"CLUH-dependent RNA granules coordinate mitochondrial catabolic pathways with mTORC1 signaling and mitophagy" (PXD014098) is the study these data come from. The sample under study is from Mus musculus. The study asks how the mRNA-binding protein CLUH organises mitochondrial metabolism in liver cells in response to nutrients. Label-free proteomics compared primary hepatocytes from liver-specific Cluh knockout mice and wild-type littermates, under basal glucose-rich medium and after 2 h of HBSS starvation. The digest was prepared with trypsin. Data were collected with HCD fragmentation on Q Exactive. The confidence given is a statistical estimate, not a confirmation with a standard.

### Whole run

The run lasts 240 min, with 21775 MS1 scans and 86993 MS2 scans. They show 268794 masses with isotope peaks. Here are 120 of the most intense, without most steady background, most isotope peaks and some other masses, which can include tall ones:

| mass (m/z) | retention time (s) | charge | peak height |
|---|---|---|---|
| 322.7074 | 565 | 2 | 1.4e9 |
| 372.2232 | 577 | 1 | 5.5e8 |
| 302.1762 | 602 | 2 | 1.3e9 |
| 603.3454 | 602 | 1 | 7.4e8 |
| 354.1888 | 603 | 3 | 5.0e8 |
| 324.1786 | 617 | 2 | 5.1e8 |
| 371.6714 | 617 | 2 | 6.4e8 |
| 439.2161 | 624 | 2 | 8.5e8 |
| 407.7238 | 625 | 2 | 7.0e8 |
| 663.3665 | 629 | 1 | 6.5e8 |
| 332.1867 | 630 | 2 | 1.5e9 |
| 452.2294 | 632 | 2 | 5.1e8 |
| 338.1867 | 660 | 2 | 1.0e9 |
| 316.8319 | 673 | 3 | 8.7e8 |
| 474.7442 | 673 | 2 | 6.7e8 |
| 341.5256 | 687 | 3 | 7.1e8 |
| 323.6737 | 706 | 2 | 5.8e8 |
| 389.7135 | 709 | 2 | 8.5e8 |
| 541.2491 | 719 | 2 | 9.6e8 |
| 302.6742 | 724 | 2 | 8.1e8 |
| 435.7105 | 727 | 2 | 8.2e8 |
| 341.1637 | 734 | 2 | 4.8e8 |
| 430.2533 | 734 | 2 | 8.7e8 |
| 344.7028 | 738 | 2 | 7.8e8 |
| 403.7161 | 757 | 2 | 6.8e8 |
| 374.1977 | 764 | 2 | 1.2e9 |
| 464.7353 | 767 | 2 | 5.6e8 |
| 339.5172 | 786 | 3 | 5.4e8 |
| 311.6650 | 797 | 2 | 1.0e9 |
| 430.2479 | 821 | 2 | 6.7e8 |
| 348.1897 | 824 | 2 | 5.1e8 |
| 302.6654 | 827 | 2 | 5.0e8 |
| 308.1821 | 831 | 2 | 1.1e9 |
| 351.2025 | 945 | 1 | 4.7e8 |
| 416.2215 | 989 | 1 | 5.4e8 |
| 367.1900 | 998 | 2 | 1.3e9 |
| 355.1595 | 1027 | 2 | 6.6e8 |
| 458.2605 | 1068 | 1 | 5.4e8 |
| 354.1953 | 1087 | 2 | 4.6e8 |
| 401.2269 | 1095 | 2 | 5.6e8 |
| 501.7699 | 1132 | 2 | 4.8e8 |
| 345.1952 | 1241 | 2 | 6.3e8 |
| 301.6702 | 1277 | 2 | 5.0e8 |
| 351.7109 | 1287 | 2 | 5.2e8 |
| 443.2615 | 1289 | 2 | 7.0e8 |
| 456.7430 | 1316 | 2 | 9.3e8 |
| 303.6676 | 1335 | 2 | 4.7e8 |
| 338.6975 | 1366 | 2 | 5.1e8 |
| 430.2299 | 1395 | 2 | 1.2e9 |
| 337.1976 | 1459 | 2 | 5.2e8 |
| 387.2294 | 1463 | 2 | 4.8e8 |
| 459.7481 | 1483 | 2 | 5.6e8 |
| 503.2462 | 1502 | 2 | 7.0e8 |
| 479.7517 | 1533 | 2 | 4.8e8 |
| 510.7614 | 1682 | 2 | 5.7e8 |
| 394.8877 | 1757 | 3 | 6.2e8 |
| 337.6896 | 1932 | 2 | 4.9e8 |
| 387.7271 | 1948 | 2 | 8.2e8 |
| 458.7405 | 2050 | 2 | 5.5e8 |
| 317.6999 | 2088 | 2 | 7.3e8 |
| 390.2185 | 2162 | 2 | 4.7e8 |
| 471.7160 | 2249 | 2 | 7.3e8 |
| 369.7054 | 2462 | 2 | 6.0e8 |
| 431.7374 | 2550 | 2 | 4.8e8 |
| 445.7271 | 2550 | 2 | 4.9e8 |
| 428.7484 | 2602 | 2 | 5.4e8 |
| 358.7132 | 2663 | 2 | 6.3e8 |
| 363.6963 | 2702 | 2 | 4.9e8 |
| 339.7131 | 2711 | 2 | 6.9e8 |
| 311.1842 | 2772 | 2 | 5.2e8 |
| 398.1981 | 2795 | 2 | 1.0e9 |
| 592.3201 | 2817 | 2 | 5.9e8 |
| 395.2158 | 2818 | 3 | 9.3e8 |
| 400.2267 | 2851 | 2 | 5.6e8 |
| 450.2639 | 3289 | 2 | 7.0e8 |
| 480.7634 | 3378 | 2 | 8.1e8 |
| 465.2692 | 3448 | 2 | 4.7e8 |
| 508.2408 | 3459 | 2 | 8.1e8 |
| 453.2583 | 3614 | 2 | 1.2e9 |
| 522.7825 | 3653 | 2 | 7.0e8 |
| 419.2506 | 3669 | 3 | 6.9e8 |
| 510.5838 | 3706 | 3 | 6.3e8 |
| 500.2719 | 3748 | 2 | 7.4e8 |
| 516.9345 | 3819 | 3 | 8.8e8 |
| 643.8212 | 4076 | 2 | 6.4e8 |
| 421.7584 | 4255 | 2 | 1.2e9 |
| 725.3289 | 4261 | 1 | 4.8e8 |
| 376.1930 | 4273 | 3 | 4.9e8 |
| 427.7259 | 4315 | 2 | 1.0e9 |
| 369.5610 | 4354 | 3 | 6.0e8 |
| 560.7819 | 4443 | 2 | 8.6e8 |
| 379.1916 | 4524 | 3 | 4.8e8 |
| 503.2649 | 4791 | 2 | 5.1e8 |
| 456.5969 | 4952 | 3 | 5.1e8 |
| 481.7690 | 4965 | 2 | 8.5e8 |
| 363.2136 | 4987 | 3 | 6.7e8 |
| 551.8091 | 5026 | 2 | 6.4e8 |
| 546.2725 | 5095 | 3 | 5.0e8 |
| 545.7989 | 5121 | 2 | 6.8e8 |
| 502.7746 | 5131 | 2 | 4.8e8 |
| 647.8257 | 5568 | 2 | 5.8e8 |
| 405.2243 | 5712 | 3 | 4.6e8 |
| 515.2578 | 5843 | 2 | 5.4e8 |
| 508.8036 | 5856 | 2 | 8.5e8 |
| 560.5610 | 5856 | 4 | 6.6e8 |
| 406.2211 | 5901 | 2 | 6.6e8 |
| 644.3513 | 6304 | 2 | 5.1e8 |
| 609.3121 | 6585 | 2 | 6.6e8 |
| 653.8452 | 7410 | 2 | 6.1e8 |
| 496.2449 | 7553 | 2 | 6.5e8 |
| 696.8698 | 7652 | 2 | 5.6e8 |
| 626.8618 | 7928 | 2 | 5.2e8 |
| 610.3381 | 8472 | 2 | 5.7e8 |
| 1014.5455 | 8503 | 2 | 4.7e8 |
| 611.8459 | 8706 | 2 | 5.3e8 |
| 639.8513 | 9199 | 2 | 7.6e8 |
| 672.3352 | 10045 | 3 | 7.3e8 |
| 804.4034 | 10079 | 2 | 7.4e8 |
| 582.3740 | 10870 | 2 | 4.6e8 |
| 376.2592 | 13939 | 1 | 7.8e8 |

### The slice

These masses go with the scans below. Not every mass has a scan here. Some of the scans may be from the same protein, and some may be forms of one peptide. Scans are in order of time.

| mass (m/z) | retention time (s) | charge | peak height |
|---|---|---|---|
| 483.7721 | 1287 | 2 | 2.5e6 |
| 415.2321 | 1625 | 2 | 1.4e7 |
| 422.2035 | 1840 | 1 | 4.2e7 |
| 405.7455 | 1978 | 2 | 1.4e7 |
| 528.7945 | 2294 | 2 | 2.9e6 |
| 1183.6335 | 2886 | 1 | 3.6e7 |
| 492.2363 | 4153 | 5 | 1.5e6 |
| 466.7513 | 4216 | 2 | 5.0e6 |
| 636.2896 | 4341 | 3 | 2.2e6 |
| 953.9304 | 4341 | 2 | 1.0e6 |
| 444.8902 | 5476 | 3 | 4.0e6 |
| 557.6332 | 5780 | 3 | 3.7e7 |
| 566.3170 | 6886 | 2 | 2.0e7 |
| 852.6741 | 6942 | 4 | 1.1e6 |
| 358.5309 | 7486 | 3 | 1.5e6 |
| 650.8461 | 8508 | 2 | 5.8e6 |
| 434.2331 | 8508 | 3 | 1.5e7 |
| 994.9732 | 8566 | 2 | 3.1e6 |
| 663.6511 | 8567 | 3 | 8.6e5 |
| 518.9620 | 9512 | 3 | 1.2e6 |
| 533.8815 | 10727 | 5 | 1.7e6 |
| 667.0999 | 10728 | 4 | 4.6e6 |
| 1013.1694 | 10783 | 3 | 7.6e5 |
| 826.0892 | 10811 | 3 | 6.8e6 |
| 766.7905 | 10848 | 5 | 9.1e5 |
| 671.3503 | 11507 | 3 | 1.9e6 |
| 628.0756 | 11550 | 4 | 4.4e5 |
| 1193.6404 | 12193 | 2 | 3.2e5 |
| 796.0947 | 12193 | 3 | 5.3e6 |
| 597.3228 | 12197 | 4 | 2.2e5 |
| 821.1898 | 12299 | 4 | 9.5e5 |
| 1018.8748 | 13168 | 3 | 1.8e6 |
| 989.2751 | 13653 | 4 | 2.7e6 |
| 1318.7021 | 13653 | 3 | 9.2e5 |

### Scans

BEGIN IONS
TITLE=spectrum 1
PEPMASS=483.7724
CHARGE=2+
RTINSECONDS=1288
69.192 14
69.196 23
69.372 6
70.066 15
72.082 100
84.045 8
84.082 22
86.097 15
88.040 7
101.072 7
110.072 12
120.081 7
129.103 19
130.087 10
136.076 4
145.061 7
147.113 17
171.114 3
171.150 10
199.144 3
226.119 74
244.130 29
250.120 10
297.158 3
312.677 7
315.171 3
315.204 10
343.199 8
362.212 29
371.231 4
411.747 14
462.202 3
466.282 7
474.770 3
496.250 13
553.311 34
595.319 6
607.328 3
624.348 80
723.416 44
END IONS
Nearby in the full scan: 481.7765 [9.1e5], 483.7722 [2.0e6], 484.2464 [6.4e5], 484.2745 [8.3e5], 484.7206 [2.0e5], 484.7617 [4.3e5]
Match: GSVVASYRK (0.99)
Source protein: Deaminated glutathione amidase (Nit1, Q8VDK1)
Fragment ions: 72.082 is immonium V, 624.348 is y5+, 226.119 is b3-H2O+, 723.416 is y6+, 553.311 is y4+, 244.130 is b3+, 362.212 is y6++, 84.082 is immonium K-NH3, 129.103 is y1-H2O+, 147.113 is y1+, 411.747 is y7++, 130.087 is y1-NH3+, 315.204 is a4+, 171.150 is int(VV-CO), 343.199 is b4+, 466.282 is y3+, 145.061 is b2+, 312.677 is y5++, 136.076 is immonium Y, 199.144 is int(VV), 474.770 is p-H2O++, 607.328 is y5-NH3+, 171.114 is int(VA)

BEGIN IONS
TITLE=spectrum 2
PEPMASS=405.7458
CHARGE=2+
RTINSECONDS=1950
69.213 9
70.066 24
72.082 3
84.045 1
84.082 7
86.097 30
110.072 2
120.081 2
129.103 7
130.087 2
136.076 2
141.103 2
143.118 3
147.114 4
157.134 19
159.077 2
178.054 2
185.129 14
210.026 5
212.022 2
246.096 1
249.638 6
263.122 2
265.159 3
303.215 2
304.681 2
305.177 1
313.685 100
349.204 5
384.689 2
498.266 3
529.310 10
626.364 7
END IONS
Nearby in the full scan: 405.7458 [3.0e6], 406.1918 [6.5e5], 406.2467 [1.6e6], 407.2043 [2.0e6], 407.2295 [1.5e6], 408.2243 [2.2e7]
Match: no reliable match

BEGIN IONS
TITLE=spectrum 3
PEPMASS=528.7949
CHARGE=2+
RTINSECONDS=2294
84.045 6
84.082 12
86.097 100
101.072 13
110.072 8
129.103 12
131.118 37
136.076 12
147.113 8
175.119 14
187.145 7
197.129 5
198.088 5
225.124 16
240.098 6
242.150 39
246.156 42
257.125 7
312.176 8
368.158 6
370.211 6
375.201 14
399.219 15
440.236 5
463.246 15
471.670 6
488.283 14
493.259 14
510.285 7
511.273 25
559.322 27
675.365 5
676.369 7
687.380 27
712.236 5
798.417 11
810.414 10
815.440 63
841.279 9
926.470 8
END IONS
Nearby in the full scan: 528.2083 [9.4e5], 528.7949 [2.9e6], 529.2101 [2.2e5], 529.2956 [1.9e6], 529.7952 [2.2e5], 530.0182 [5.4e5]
Match: LQQQALEAR (0.99)
Source protein: Large ribosomal subunit protein mL64 (Gadd45gip1, Q9CR59)
Fragment ions: 86.097 is immonium L/I, 815.440 is y7+, 246.156 is y2+, 242.150 is b2+, 687.380 is y6+, 559.322 is y5+, 225.124 is b2-NH3+, 463.246 is y8-H2O++, 399.219 is y7-H2O++, 488.283 is y4+, 175.119 is y1+, 375.201 is y3+, 101.072 is immonium Q, 798.417 is y7-NH3+, 926.470 is y8-NH3+, 257.125 is int(QQ), 84.045 is immonium E-H2O, 370.211 is b3+

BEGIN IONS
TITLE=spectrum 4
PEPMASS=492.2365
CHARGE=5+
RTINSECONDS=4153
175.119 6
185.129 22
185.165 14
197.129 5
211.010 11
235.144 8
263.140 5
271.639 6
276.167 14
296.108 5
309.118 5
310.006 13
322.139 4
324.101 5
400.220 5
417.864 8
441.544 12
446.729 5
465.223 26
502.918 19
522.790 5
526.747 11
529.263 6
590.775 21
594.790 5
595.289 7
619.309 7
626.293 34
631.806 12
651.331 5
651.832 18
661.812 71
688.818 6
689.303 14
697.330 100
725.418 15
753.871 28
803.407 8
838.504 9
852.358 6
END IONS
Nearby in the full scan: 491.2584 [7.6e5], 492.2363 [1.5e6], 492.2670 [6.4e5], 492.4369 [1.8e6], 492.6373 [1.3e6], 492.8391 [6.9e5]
Match: AIESQC(+57.02)YVIAAAQC(+57.02)GRHHETR (0.99)
Source protein: Deaminated glutathione amidase (Nit1, Q8VDK1)
Fragment ions: 697.330 is y12++, 661.812 is y11++, 626.293 is y10++, 753.871 is y13++, 465.223 is y12+++, 185.129 is b2+, 590.775 is y9++, 502.918 is y13+++, 276.167 is y2+, 441.544 is y11+++, 526.747 is y8++, 235.144 is int(YV-CO), 417.864 is y10+++, 803.407 is y14++, 175.119 is y1+, 852.358 is b7+, 688.818 is y12-NH3++, 529.263 is b5+, 271.639 is y4++, 263.140 is int(YV), 296.108 is int(C(+57.02)Y-CO), 446.729 is y7++, 324.101 is int(C(+57.02)Y)

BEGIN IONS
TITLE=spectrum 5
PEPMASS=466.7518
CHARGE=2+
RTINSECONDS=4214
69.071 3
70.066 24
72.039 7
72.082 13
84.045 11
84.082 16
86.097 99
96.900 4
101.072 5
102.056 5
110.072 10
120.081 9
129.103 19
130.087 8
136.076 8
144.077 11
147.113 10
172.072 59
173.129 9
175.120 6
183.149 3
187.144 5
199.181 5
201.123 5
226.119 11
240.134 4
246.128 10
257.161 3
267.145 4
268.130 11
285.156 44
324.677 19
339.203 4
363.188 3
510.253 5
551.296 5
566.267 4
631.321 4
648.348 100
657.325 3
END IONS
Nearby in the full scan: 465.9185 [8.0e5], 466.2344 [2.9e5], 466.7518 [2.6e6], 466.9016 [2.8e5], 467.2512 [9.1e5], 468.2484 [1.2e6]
Match: NGIPFQTR (0.99)
Source protein: Glutathione S-transferase theta-2 (Gstt2, Q61133)
Fragment ions: 648.348 is y5+, 86.097 is immonium L/I, 172.072 is b2+, 285.156 is b3+, 70.066 is immonium P, 324.677 is y5++, 84.045 is immonium Q-NH3, 144.077 is a2+, 268.130 is b3-NH3+, 120.081 is immonium F, 175.120 is y1+, 101.072 is immonium Q, 551.296 is y4+, 631.321 is y5-NH3+, 267.145 is b3-H2O+, 257.161 is a3+

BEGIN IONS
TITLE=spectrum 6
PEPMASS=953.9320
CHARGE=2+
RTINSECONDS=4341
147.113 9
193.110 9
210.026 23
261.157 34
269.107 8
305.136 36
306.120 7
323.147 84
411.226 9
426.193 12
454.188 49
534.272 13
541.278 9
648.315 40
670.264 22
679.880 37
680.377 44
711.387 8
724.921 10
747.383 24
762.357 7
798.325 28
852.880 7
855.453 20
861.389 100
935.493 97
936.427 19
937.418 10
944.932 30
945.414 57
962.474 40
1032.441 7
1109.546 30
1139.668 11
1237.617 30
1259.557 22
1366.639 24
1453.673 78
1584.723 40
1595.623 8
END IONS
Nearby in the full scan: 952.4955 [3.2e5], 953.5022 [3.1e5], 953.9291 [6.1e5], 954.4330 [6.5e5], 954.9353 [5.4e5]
Match: GQHMSEQFSQVNC(+57.02)LNK (0.99)
Source protein: Glutathione S-transferase theta-2 (Gstt2, Q61133)
Fragment ions: 861.389 is y14++, 323.147 is b3+, 1453.673 is y12+, 945.414 is p-NH3++, 454.188 is b4+, 648.315 is y5+, 962.474 is y8+, 1584.723 is y13+, 305.136 is b3-H2O+, 261.157 is y2+, 1109.546 is y9+, 1237.617 is y10+, 944.932 is p-H2O++, 798.325 is b7+, 747.383 is y6+, 1366.639 is y11+, 1259.557 is b11+, 670.264 is b6+, 534.272 is y4+, 426.193 is a4+, 147.113 is y1+, 269.107 is int(HM), 852.880 is y14-NH3++, 306.120 is b3-NH3+

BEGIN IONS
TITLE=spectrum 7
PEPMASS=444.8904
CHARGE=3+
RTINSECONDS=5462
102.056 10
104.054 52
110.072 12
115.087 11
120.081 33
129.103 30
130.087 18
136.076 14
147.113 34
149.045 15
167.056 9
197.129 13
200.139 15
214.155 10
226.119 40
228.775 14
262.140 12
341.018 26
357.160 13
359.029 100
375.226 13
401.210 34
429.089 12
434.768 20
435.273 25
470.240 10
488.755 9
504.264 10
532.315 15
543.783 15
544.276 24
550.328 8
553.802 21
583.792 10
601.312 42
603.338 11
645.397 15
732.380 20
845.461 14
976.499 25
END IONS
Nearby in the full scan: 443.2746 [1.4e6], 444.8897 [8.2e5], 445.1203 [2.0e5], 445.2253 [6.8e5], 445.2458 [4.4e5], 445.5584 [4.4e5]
Match: MPQMIENWRK (0.99)
Source protein: Large ribosomal subunit protein mL64 (Gadd45gip1, Q9CR59)
Fragment ions: 104.054 is immonium M, 601.312 is y9++, 401.210 is y9+++, 147.113 is y1+, 129.103 is y1-H2O+, 976.499 is y7+, 544.276 is y8-NH3++, 732.380 is y5+, 130.087 is y1-NH3+, 543.783 is y8-H2O++, 845.461 is y6+, 357.160 is b3+, 603.338 is y4+, 102.056 is immonium E, 488.755 is y7++

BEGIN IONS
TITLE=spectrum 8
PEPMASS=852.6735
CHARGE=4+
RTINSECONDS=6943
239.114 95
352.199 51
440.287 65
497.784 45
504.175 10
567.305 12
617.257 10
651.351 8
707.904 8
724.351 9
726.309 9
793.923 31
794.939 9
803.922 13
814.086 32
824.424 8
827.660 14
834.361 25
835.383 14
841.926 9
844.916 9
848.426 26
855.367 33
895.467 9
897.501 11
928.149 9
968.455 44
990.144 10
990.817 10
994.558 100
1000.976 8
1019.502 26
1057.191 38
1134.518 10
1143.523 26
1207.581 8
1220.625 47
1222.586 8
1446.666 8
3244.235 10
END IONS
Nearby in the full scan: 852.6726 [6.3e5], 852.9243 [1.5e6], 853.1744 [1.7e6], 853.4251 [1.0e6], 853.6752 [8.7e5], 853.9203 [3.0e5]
Match: THLC(+57.02)DVEIPGQGPMRESNYTKPGGTLEPPVK (0.90)
Source protein: Deaminated glutathione amidase (Nit1, Q8VDK1)
Fragment ions: 994.558 is y10+, 239.114 is b2+, 440.287 is y4+, 352.199 is b3+, 1220.625 is y23++, 497.784 is y10++, 968.455 is b8+, 1057.191 is y29+++, 855.367 is b7+, 814.086 is y23+++, 848.426 is p-NH3++++, 1019.502 is y28+++, 1143.523 is b20++, 897.501 is y9+, 990.144 is b27+++, 1134.518 is b20-H2O++, 504.175 is int(C(+57.02)DVE), 1207.581 is b21++

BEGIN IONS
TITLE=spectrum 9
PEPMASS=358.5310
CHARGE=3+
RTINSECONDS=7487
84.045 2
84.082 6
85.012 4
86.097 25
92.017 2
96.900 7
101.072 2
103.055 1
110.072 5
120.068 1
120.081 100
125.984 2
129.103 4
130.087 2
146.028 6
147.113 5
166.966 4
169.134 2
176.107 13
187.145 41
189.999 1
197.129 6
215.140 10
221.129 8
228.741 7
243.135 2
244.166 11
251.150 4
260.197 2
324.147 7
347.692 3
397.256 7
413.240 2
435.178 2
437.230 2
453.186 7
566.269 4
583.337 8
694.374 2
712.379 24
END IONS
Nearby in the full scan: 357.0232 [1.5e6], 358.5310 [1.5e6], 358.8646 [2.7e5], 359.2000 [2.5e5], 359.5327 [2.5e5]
Match: FTIEWHLK (0.99)
Source protein: Transmembrane protein 87B (Tmem87b, Q8BKU8)
Fragment ions: 120.081 is immonium F, 187.145 is int(TI-CO), 86.097 is immonium L/I, 712.379 is y5+, 215.140 is int(TI), 583.337 is y4+, 221.129 is a2+, 453.186 is int(EWH), 397.256 is y3+, 324.147 is int(WH), 197.129 is int(TI-H2O), 84.082 is immonium K-NH3, 110.072 is immonium H, 147.113 is y1+, 251.150 is int(HL), 129.103 is y1-H2O+, 347.692 is y5-H2O++, 435.178 is int(EWH-H2O), 694.374 is y5-H2O+, 437.230 is int(WHL), 130.087 is y1-NH3+, 260.197 is y2+, 84.045 is immonium E-H2O, 243.135 is int(IE), 413.240 is y6++

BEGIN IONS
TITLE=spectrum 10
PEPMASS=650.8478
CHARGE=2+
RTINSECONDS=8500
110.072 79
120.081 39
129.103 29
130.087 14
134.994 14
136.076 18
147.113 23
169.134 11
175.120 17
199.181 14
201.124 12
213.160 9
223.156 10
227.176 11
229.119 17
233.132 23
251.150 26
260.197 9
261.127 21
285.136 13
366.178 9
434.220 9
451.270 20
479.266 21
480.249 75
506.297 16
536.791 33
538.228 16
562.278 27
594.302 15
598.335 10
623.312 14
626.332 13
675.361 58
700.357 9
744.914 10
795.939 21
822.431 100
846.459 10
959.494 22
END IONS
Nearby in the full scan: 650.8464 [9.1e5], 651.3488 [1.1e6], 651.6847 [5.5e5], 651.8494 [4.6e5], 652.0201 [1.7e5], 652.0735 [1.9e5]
Match: IDLHFLQQMR (0.99)
Source protein: Deaminated glutathione amidase (Nit1, Q8VDK1)
Fragment ions: 822.431 is y6+, 110.072 is immonium H, 480.249 is y7++, 675.361 is y5+, 120.081 is immonium F, 536.791 is y8++, 562.278 is y4+, 251.150 is int(LH), 959.494 is y7+, 479.266 is b4+, 451.270 is a4+, 175.120 is y1+, 229.119 is b2+, 594.302 is y9++, 285.136 is int(HF), 626.332 is b5+, 201.124 is a2+, 598.335 is a5+, 223.156 is int(LH-CO), 366.178 is int(DLH), 434.220 is y3+

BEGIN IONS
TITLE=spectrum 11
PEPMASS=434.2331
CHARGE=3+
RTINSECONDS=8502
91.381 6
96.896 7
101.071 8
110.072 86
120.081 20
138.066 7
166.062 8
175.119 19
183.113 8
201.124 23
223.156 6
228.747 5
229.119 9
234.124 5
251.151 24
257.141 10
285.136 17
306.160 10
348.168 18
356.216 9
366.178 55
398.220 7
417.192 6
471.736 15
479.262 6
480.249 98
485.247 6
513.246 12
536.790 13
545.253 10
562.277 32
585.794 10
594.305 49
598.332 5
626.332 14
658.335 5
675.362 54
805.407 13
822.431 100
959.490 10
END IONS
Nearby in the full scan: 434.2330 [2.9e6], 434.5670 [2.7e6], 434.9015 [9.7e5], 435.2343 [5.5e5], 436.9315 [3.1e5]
The same neutral mass as scan 10, at another charge and at about the same time. Shared peaks include that scan's y1+, y4+, y5+, y6+, y7+, y7++, y8++ and y9++.
Match: IDLHFLQQMR (0.99)
Source protein: Deaminated glutathione amidase (Nit1, Q8VDK1)
Fragment ions: 822.431 is y6+, 480.249 is y7++, 110.072 is immonium H, 366.178 is int(DLH), 675.362 is y5+, 594.305 is y9++, 562.277 is y4+, 251.151 is int(LH), 201.124 is a2+, 120.081 is immonium F, 175.119 is y1+, 285.136 is int(HF), 471.736 is y7-NH3++, 626.332 is b5+, 805.407 is y6-NH3+, 536.790 is y8++, 513.246 is int(DLHF), 306.160 is y2+, 959.490 is y7+, 585.794 is y9-NH3++, 257.141 is int(HF-CO), 545.253 is y4-NH3+, 229.119 is b2+, 101.071 is immonium Q, 398.220 is int(LHF), 417.192 is y3-NH3+, 223.156 is int(LH-CO), 479.262 is b4+, 658.335 is y5-NH3+, 598.332 is a5+

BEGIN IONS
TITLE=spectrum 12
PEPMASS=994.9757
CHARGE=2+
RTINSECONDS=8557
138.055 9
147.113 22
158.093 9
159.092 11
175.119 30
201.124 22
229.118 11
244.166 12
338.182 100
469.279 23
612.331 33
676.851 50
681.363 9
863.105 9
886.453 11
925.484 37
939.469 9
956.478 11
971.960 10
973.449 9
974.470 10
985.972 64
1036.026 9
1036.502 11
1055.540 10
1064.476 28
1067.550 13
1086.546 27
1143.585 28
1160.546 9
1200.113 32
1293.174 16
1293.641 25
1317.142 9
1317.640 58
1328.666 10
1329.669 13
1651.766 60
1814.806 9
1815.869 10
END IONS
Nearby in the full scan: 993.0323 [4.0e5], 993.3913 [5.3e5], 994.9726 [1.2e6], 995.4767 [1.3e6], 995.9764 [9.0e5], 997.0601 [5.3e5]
Match: (+42.01)-SGFSSEERAAPFTLEYR (0.90)
Source protein: Inorganic pyrophosphatase (Ppa1, Q9D819)
Fragment ions: 338.182 is y2+, 985.972 is p-H2O++, 1651.766 is b15+, 676.851 is y11++, 925.484 is y7+, 612.331 is y10++, 175.119 is y1+, 1064.476 is b10+, 1067.550 is y9+, 681.363 is y5+, 1814.806 is b16+, 158.093 is y1-NH3+

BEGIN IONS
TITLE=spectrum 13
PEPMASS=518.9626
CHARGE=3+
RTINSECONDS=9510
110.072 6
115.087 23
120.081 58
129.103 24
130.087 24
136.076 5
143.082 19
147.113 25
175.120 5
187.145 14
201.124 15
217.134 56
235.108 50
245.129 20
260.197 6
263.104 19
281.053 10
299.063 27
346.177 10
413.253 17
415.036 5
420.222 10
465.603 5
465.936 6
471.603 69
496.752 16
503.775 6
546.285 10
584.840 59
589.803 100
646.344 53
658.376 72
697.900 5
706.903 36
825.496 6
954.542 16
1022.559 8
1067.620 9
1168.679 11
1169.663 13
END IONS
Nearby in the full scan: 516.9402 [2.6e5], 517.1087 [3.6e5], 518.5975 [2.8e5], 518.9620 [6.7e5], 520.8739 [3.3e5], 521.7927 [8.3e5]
Match: AAPFTLEYRVFLK (0.99)
Source protein: Inorganic pyrophosphatase (Ppa1, Q9D819)
Fragment ions: 658.376 is y10++, 471.603 is y11+++, 584.840 is y9++, 120.081 is immonium F, 217.134 is int(PF-CO), 706.903 is y11++, 147.113 is y1+, 129.103 is y1-H2O+, 130.087 is y1-NH3+, 115.087 is a2+, 245.129 is int(PF), 143.082 is b2+, 413.253 is y6++, 954.542 is y7+, 1168.679 is y9+, 346.177 is int(PFT), 1067.620 is y8+, 260.197 is y2+, 825.496 is y6+, 136.076 is immonium Y, 697.900 is y11-H2O++

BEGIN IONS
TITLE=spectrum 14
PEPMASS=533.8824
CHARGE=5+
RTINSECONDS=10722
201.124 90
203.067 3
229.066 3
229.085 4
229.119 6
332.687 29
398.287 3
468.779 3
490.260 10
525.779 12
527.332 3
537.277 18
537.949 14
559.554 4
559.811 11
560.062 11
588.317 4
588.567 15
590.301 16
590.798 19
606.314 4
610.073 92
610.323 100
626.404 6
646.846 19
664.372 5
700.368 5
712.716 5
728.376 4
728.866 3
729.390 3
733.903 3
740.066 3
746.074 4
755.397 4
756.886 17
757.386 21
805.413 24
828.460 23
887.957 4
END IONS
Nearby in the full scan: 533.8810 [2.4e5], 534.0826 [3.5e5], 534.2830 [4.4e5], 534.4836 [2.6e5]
Match: DISDVERLKPGYLEATVDWFRR (0.90)
Source protein: Inorganic pyrophosphatase (Ppa1, Q9D819)
Fragment ions: 201.124 is a2+, 332.687 is y4++, 805.413 is y13++, 757.386 is y12++ isotope, 646.846 is y10++, 590.798 is y9++ isotope, 537.277 is y13+++, 756.886 is y12++, 590.301 is y9++, 525.779 is y8++, 490.260 is y7++, 229.119 is b2+, 712.716 is y17+++, 664.372 is y4+, 728.376 is y11++, 203.067 is int(SD), 527.332 is int(ERLK), 398.287 is int(RLK)

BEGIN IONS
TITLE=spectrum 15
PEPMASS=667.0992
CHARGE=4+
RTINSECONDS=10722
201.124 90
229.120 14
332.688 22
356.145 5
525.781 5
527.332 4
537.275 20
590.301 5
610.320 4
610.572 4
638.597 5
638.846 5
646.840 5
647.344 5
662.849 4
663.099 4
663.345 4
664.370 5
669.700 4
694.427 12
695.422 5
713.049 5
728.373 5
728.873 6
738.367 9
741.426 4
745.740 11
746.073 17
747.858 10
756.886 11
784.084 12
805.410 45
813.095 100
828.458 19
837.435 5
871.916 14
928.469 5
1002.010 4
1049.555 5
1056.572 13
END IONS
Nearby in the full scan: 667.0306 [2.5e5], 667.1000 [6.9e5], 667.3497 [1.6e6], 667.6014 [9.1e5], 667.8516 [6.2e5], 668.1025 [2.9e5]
The same neutral mass as scan 14, in a different charge state and at about the same time. Recurring here: scan 14's y4++, y8++, y9++, y10++, y11++, y12++, y13++ and y13+++.
Match: DISDVERLKPGYLEATVDWFRR (0.99)
Source protein: Inorganic pyrophosphatase (Ppa1, Q9D819)
Fragment ions: 813.095 is y20+++, 201.124 is a2+, 805.410 is y13++, 332.688 is y4++, 537.275 is y13+++, 746.073 is y18+++ isotope, 229.120 is b2+, 1056.572 is b9+, 784.084 is y19+++, 756.886 is y12++, 745.740 is y18+++, 728.873 is y11++ isotope, 664.370 is y4+, 525.781 is y8++, 647.344 is y4-NH3+, 590.301 is y9++, 728.373 is y11++, 928.469 is b8+, 646.840 is y10++, 663.345 is p-NH3++++ 2nd isotope, 662.849 is p-NH3++++, 663.099 is p-NH3++++ isotope, 527.332 is int(ERLK), 669.700 is y16+++

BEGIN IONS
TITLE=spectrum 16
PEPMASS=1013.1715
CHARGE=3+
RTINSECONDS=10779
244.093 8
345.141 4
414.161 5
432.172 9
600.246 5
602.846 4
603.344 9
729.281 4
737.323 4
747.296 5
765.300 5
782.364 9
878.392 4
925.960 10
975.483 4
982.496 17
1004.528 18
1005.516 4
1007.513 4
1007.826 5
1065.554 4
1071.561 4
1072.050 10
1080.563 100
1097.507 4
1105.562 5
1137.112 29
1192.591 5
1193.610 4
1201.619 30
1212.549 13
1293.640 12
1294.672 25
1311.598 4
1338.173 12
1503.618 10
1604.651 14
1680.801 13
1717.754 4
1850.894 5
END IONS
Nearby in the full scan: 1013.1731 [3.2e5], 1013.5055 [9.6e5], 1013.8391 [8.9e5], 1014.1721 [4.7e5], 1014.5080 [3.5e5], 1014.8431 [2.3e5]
Match: SSSTSWELPLVAVC(+57.02)QVTSTPNKQENFK (0.90)
Source protein: Deaminated glutathione amidase (Nit1, Q8VDK1)
Fragment ions: 1080.563 is y19++, 1201.619 is y21++, 1137.112 is y20++, 1294.672 is y22++, 1004.528 is y8+, 1680.801 is y14+, 1338.173 is y23++, 1293.640 is y11+, 925.960 is y16++, 1072.050 is y19-NH3++, 432.172 is b5-H2O+, 244.093 is b3-H2O+, 1105.562 is y9+, 1192.591 is y10+, 747.296 is b7-H2O+, 765.300 is b7+, 1850.894 is y16+, 878.392 is b8+, 1071.561 is y19-H2O++, 345.141 is b4-H2O+, 975.483 is y17++, 1007.513 is p-NH3+++

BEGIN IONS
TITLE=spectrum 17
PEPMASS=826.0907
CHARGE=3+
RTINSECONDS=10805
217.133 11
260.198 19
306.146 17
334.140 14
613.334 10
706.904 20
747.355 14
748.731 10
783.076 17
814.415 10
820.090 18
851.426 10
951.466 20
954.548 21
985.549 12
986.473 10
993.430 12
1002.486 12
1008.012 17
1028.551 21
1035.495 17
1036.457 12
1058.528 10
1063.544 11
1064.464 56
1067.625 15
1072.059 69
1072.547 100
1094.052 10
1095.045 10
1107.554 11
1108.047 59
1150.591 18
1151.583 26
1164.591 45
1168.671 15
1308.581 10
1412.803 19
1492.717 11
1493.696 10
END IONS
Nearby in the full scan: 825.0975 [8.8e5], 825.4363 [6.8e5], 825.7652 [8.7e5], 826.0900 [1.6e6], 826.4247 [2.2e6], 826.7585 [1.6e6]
Relative to scan 12, this peptide measures about 487.31 Da heavier. Shared peaks include scan 12's b10+. Shifted by that mass: scan 12's y5+ to 1168.671 (y9+ here), y7+ to 1412.803 (y11+ here).
Match: (+42.01)-SGFSSEERAAPFTLEYRVFLK (0.90)
Source protein: Inorganic pyrophosphatase (Ppa1, Q9D819)
Fragment ions: 1072.059 is y18++, 1064.464 is b10+, 1028.551 is y17++, 954.548 is y7+, 706.904 is y11++, 260.198 is y2+, 1412.803 is y11+, 820.090 is p-H2O+++, 306.146 is a3+, 1035.495 is b18++, 783.076 is y20+++, 1067.625 is y8+, 1168.671 is y9+, 334.140 is b3+, 993.430 is b9+, 1063.544 is y18-NH3++, 1308.581 is b12+

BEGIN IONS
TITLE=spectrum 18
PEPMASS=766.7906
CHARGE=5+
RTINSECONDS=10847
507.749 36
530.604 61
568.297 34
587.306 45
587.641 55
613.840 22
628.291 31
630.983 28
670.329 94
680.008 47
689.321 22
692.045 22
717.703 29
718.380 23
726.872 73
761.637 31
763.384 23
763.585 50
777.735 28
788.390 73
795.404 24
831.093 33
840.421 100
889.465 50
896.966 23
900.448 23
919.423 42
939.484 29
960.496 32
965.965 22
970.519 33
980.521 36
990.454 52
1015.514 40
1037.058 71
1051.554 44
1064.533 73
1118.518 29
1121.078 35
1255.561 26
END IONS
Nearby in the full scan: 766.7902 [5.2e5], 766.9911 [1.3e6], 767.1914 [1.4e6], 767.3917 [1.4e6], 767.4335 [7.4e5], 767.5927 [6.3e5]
Match: NSVHRGHPEPLDLHLGMFLPTLLHQATEEQQER (0.90)
Source protein: Acyl-coenzyme A oxidase (Q8BW35)
Fragment ions: 840.421 is y14++, 670.329 is b12++, 788.390 is b7+, 726.872 is b13++, 1064.533 is y18++, 530.604 is b14+++, 587.641 is b16+++ isotope, 990.454 is y8+, 763.585 is p-NH3^5 isotope, 680.008 is b18+++, 587.306 is b16+++, 919.423 is y7+, 507.749 is b9++, 1121.078 is y19++, 568.297 is b15+++, 831.093 is y21+++, 628.291 is y10++, 1118.518 is y9+, 939.484 is y24+++, 717.703 is b19+++, 630.983 is b17+++, 1255.561 is y10+, 795.404 is b14++, 763.384 is p-NH3^5, 896.966 is y15++, 689.321 is y5+

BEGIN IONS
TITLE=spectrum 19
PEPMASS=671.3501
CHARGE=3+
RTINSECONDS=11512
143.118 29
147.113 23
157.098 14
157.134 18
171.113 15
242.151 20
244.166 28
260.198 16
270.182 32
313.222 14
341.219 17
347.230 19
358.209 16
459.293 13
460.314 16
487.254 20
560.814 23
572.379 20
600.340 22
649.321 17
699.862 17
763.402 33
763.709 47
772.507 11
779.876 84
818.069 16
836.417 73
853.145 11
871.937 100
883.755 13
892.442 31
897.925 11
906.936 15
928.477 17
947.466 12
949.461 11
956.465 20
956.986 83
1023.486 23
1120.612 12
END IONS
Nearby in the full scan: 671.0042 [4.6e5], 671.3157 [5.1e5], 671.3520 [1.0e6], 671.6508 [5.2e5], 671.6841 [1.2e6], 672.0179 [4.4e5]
Match: VGLAIC(+57.02)YDMRFPELSLK (0.99)
Source protein: Deaminated glutathione amidase (Nit1, Q8VDK1)
Fragment ions: 871.937 is y14++, 779.876 is y12++, 956.986 is y16++, 836.417 is y13++, 270.182 is b3+, 143.118 is int(GL-CO), 147.113 is y1+, 560.814 is y9++, 242.151 is int(GLA), 487.254 is int(FPEL), 347.230 is y3+, 341.219 is b4+, 699.862 is y11++, 928.477 is y15++, 260.198 is y2+, 460.314 is y4+, 171.113 is int(GL), 313.222 is a4+, 157.098 is b2+, 1120.612 is y9+

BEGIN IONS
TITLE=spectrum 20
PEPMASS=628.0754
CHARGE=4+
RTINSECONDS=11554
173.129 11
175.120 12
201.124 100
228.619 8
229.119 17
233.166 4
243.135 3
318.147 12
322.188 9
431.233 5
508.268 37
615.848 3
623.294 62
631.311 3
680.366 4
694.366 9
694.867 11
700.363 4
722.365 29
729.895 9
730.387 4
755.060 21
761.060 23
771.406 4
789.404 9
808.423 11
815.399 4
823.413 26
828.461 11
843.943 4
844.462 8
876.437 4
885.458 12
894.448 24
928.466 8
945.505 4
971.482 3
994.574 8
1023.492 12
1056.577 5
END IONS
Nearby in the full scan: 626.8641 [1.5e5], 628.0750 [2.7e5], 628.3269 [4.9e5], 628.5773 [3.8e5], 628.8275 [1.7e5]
Against scan 15, this peptide measures about 156.10 Da lighter. Shared peaks include that scan's b2+, b8+ and b9+. Moved by the same mass, divided by the ion's charge: scan 15's y4+ to 508.268 (y3+ here), y20+++ to 761.060 (y19+++ here).
Match: DISDVERLKPGYLEATVDWFR (0.99)
Source protein: Inorganic pyrophosphatase (Ppa1, Q9D819)
Fragment ions: 201.124 is a2+, 623.294 is y4+, 508.268 is y3+, 722.365 is y5+, 823.413 is y6+, 894.448 is y7+, 761.060 is y19+++, 229.119 is b2+, 318.147 is int(PGY), 175.120 is y1+, 1023.492 is y8+, 885.458 is b16-H2O++, 808.423 is b14++, 322.188 is y2+, 928.466 is b8+, 1056.577 is b9+, 431.233 is int(PGYL), 843.943 is b15++, 876.437 is y7-H2O+, 815.399 is b7+, 243.135 is int(LE), 631.311 is int(PGYLEA)

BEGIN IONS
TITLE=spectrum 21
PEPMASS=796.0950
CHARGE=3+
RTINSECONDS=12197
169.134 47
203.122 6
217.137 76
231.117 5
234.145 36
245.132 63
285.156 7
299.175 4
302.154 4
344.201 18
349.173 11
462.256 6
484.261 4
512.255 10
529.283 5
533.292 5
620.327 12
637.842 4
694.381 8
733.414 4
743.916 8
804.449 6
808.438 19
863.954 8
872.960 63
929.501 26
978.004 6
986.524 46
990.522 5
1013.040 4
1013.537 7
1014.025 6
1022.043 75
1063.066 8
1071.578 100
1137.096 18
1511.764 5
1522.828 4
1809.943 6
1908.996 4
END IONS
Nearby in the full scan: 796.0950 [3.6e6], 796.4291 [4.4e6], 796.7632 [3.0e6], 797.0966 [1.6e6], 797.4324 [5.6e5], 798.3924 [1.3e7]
Match: IMVANIEEVLQRGEALSALDSK (0.99)
Source protein: Vesicle-trafficking protein SEC22b (Sec22b, O08547)
Fragment ions: 1071.578 is y20++, 217.137 is a2+, 1022.043 is y19++, 245.132 is b2+, 872.960 is y16++, 986.524 is y18++, 234.145 is y2+, 929.501 is y17++, 808.438 is y15++, 1137.096 is y21++, 344.201 is b3+, 620.327 is y6+, 349.173 is y3+, 512.255 is b5-NH3+, 1063.066 is y20-NH3++, 743.916 is y14++, 863.954 is y16-H2O++, 694.381 is y13++, 285.156 is int(VAN), 1013.537 is y19-NH3++, 203.122 is int(MV-CO), 804.449 is y8+, 978.004 is y18-NH3++, 462.256 is y4+, 990.522 is y10+, 231.117 is int(MV), 533.292 is y5+, 529.283 is b5+, 733.414 is y7+, 302.154 is y6-NH3++, 1013.040 is y19-H2O++, 637.842 is y12++

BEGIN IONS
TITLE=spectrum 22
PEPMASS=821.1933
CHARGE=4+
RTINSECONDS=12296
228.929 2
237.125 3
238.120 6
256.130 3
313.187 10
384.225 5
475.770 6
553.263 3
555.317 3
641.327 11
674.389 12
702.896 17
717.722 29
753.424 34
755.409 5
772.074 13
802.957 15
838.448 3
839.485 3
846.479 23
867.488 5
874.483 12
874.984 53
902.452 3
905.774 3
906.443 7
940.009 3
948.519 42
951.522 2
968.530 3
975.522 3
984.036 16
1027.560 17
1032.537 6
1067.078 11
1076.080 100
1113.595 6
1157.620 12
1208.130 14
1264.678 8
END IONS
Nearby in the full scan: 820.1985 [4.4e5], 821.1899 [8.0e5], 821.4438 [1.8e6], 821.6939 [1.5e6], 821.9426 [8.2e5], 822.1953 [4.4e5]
Match: LAQAGAEILTYPSAFGSVTGPAHWEVLLRAR (0.99)
Source protein: Deaminated glutathione amidase (Nit1, Q8VDK1)
Fragment ions: 1076.080 is y20++, 874.984 is y16++, 948.519 is y17++, 753.424 is y13++, 717.722 is y20+++, 846.479 is y15++, 702.896 is y12++, 1027.560 is y19++, 984.036 is y18++, 802.957 is y14++, 1208.130 is y22++, 772.074 is y21+++, 674.389 is y11++, 1157.620 is y21++, 641.327 is b7+, 1067.078 is y20-H2O++, 313.187 is b3+, 1264.678 is y23++, 238.120 is int(PSA-H2O), 1113.595 is b11-H2O+, 384.225 is b4+, 867.488 is b9+, 256.130 is int(PSA), 940.009 is y17-NH3++, 975.522 is y18-NH3++, 951.522 is b10-NH3+

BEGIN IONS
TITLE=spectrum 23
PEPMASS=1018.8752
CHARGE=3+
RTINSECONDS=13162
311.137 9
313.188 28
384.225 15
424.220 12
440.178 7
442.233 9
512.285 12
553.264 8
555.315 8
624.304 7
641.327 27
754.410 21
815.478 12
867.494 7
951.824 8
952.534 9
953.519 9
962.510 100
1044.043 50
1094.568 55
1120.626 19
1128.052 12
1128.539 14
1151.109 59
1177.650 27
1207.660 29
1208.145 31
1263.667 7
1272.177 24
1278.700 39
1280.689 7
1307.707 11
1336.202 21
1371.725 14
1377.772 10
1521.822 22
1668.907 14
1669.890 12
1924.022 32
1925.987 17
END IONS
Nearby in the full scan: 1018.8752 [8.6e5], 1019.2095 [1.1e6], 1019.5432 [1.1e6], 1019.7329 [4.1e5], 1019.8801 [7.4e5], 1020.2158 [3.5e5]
Relative to scan 22, this peptide measures about 227.14 Da lighter. Recurring here: scan 22's b3+, b4+, b7+ and b9+. Shifted by that mass, divided by the ion's charge: scan 22's y20++ to 962.510 (y18++ here), y21++ to 1044.043 (y19++ here), y22++ to 1094.568 (y20++ here), y23++ to 1151.109 (y21++ here).
Match: LAQAGAEILTYPSAFGSVTGPAHWEVLLR (0.99)
Source protein: Deaminated glutathione amidase (Nit1, Q8VDK1)
Fragment ions: 962.510 is y18++, 1151.109 is y21++, 1094.568 is y20++, 1044.043 is y19++, 1278.700 is y11+, 1924.022 is y18+, 1207.660 is y22++, 313.188 is b3+, 1177.650 is y10+, 641.327 is b7+, 1272.177 is y23++, 1521.822 is y14+, 754.410 is b8+, 1336.202 is y25++, 1120.626 is y9+, 384.225 is b4+, 1668.907 is y15+, 1371.725 is y26++, 512.285 is b6+, 815.478 is y6+, 424.220 is b5-NH3+, 1377.772 is y12+, 952.534 is y7+, 624.304 is b7-NH3+, 867.494 is b9+, 1263.667 is y23-NH3++

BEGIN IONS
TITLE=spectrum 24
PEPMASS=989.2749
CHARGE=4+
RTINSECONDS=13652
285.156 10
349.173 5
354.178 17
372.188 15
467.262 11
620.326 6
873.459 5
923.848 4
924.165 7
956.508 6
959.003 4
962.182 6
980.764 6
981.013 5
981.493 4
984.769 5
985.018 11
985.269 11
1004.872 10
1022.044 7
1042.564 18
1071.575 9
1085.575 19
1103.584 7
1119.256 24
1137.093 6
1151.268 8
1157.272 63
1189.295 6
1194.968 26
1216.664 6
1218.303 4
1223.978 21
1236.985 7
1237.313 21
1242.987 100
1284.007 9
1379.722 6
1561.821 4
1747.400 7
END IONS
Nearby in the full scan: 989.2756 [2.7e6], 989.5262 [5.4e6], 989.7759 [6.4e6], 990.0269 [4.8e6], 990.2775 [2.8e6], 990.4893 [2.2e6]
Against scan 21, the neutral mass is about 1567.81 Da heavier. Shared peaks include scan 21's y3+, y6+, y19++, y20++ and y21++.
Match: NLGSINTELQDVQRIMVANIEEVLQRGEALSALDSK (0.90)
Source protein: Vesicle-trafficking protein SEC22b (Sec22b, O08547)
Fragment ions: 1242.987 is y34+++, 1157.272 is y31+++, 1194.968 is y32+++, 1119.256 is y30+++, 1223.978 is y33+++, 1085.575 is y29+++, 1042.564 is y28+++, 354.178 is b4-H2O+, 372.188 is b4+, 985.269 is p-NH3++++ isotope, 467.262 is b5-H2O+, 985.018 is p-NH3++++, 285.156 is b3+, 1004.872 is y27+++, 1071.575 is y20++, 1022.044 is y19++, 1137.093 is y21++, 956.508 is b17++, 620.326 is y6+, 962.182 is y26+++, 349.173 is y3+, 984.769 is p-H2O++++

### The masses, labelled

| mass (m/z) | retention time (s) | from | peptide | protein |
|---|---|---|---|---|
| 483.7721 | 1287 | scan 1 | GSVVASYRK | Nit1 |
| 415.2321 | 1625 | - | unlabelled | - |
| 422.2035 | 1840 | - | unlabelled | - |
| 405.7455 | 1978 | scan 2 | unlabelled | - |
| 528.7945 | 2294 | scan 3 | LQQQALEAR | Gadd45gip1 |
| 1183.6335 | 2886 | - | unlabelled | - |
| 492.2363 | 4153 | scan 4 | AIESQC(+57.02)YVIAAAQC(+57.02)GRHHETR | Nit1 |
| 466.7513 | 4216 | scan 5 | NGIPFQTR | Gstt2 |
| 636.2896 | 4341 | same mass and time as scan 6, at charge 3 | GQHMSEQFSQVNC(+57.02)LNK | Gstt2 |
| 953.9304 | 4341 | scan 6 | GQHMSEQFSQVNC(+57.02)LNK | Gstt2 |
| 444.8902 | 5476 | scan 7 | MPQMIENWRK | Gadd45gip1 |
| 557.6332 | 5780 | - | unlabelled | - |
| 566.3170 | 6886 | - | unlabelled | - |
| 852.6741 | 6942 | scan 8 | THLC(+57.02)DVEIPGQGPMRESNYTKPGGTLEPPVK | Nit1 |
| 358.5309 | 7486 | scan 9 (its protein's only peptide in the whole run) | FTIEWHLK | Tmem87b (rests on one peptide) |
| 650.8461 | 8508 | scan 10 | IDLHFLQQMR | Nit1 |
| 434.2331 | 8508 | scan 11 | IDLHFLQQMR | Nit1 |
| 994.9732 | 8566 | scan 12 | (+42.01)-SGFSSEERAAPFTLEYR | Ppa1 |
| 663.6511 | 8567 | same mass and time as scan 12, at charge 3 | (+42.01)-SGFSSEERAAPFTLEYR | Ppa1 |
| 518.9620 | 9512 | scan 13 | AAPFTLEYRVFLK | Ppa1 |
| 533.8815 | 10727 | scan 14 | DISDVERLKPGYLEATVDWFRR | Ppa1 |
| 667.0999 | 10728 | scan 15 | DISDVERLKPGYLEATVDWFRR | Ppa1 |
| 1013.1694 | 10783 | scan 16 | SSSTSWELPLVAVC(+57.02)QVTSTPNKQENFK | Nit1 |
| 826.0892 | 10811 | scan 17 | (+42.01)-SGFSSEERAAPFTLEYRVFLK | Ppa1 |
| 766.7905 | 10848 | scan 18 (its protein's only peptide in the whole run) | NSVHRGHPEPLDLHLGMFLPTLLHQATEEQQER | Acyl-coenzyme A oxidase (Q8BW35) (rests on one peptide) |
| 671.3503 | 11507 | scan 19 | VGLAIC(+57.02)YDMRFPELSLK | Nit1 |
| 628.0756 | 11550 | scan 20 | DISDVERLKPGYLEATVDWFR | Ppa1 |
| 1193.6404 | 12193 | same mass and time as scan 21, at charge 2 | IMVANIEEVLQRGEALSALDSK | Sec22b |
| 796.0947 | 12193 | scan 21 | IMVANIEEVLQRGEALSALDSK | Sec22b |
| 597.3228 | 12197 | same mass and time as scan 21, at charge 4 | IMVANIEEVLQRGEALSALDSK | Sec22b |
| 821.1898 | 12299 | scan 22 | LAQAGAEILTYPSAFGSVTGPAHWEVLLRAR | Nit1 |
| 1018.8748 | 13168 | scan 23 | LAQAGAEILTYPSAFGSVTGPAHWEVLLR | Nit1 |
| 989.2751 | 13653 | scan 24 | NLGSINTELQDVQRIMVANIEEVLQRGEALSALDSK | Sec22b |
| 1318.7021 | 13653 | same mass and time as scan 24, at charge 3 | NLGSINTELQDVQRIMVANIEEVLQRGEALSALDSK | Sec22b |

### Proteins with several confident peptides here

- Scans 1, 4, 8, 10, 11, 16, 19, 22 and 23: 8 peptides of Deaminated glutathione amidase (Nit1, Q8VDK1). These scans cover residues 35-61, 149-188, 194-262 and 292-301 of its 323 residues.
- Scans 3 and 7: 2 peptides of Large ribosomal subunit protein mL64 (Gadd45gip1, Q9CR59). These scans cover residues 105-113 and 128-137 of its 222 residues.
- Scans 5 and 6: 2 peptides of Glutathione S-transferase theta-2 (Gstt2, Q61133). These scans cover residues 24-31 and 38-53 of its 244 residues.
- Scans 12, 13, 14, 15, 17 and 20: 5 peptides of Inorganic pyrophosphatase (Ppa1, Q9D819). These scans cover residues 2-22 and 171-192 of its 289 residues.
- Scans 21 and 24: 2 peptides of Vesicle-trafficking protein SEC22b (Sec22b, O08547). These scans cover residues 134-169 of its 215 residues.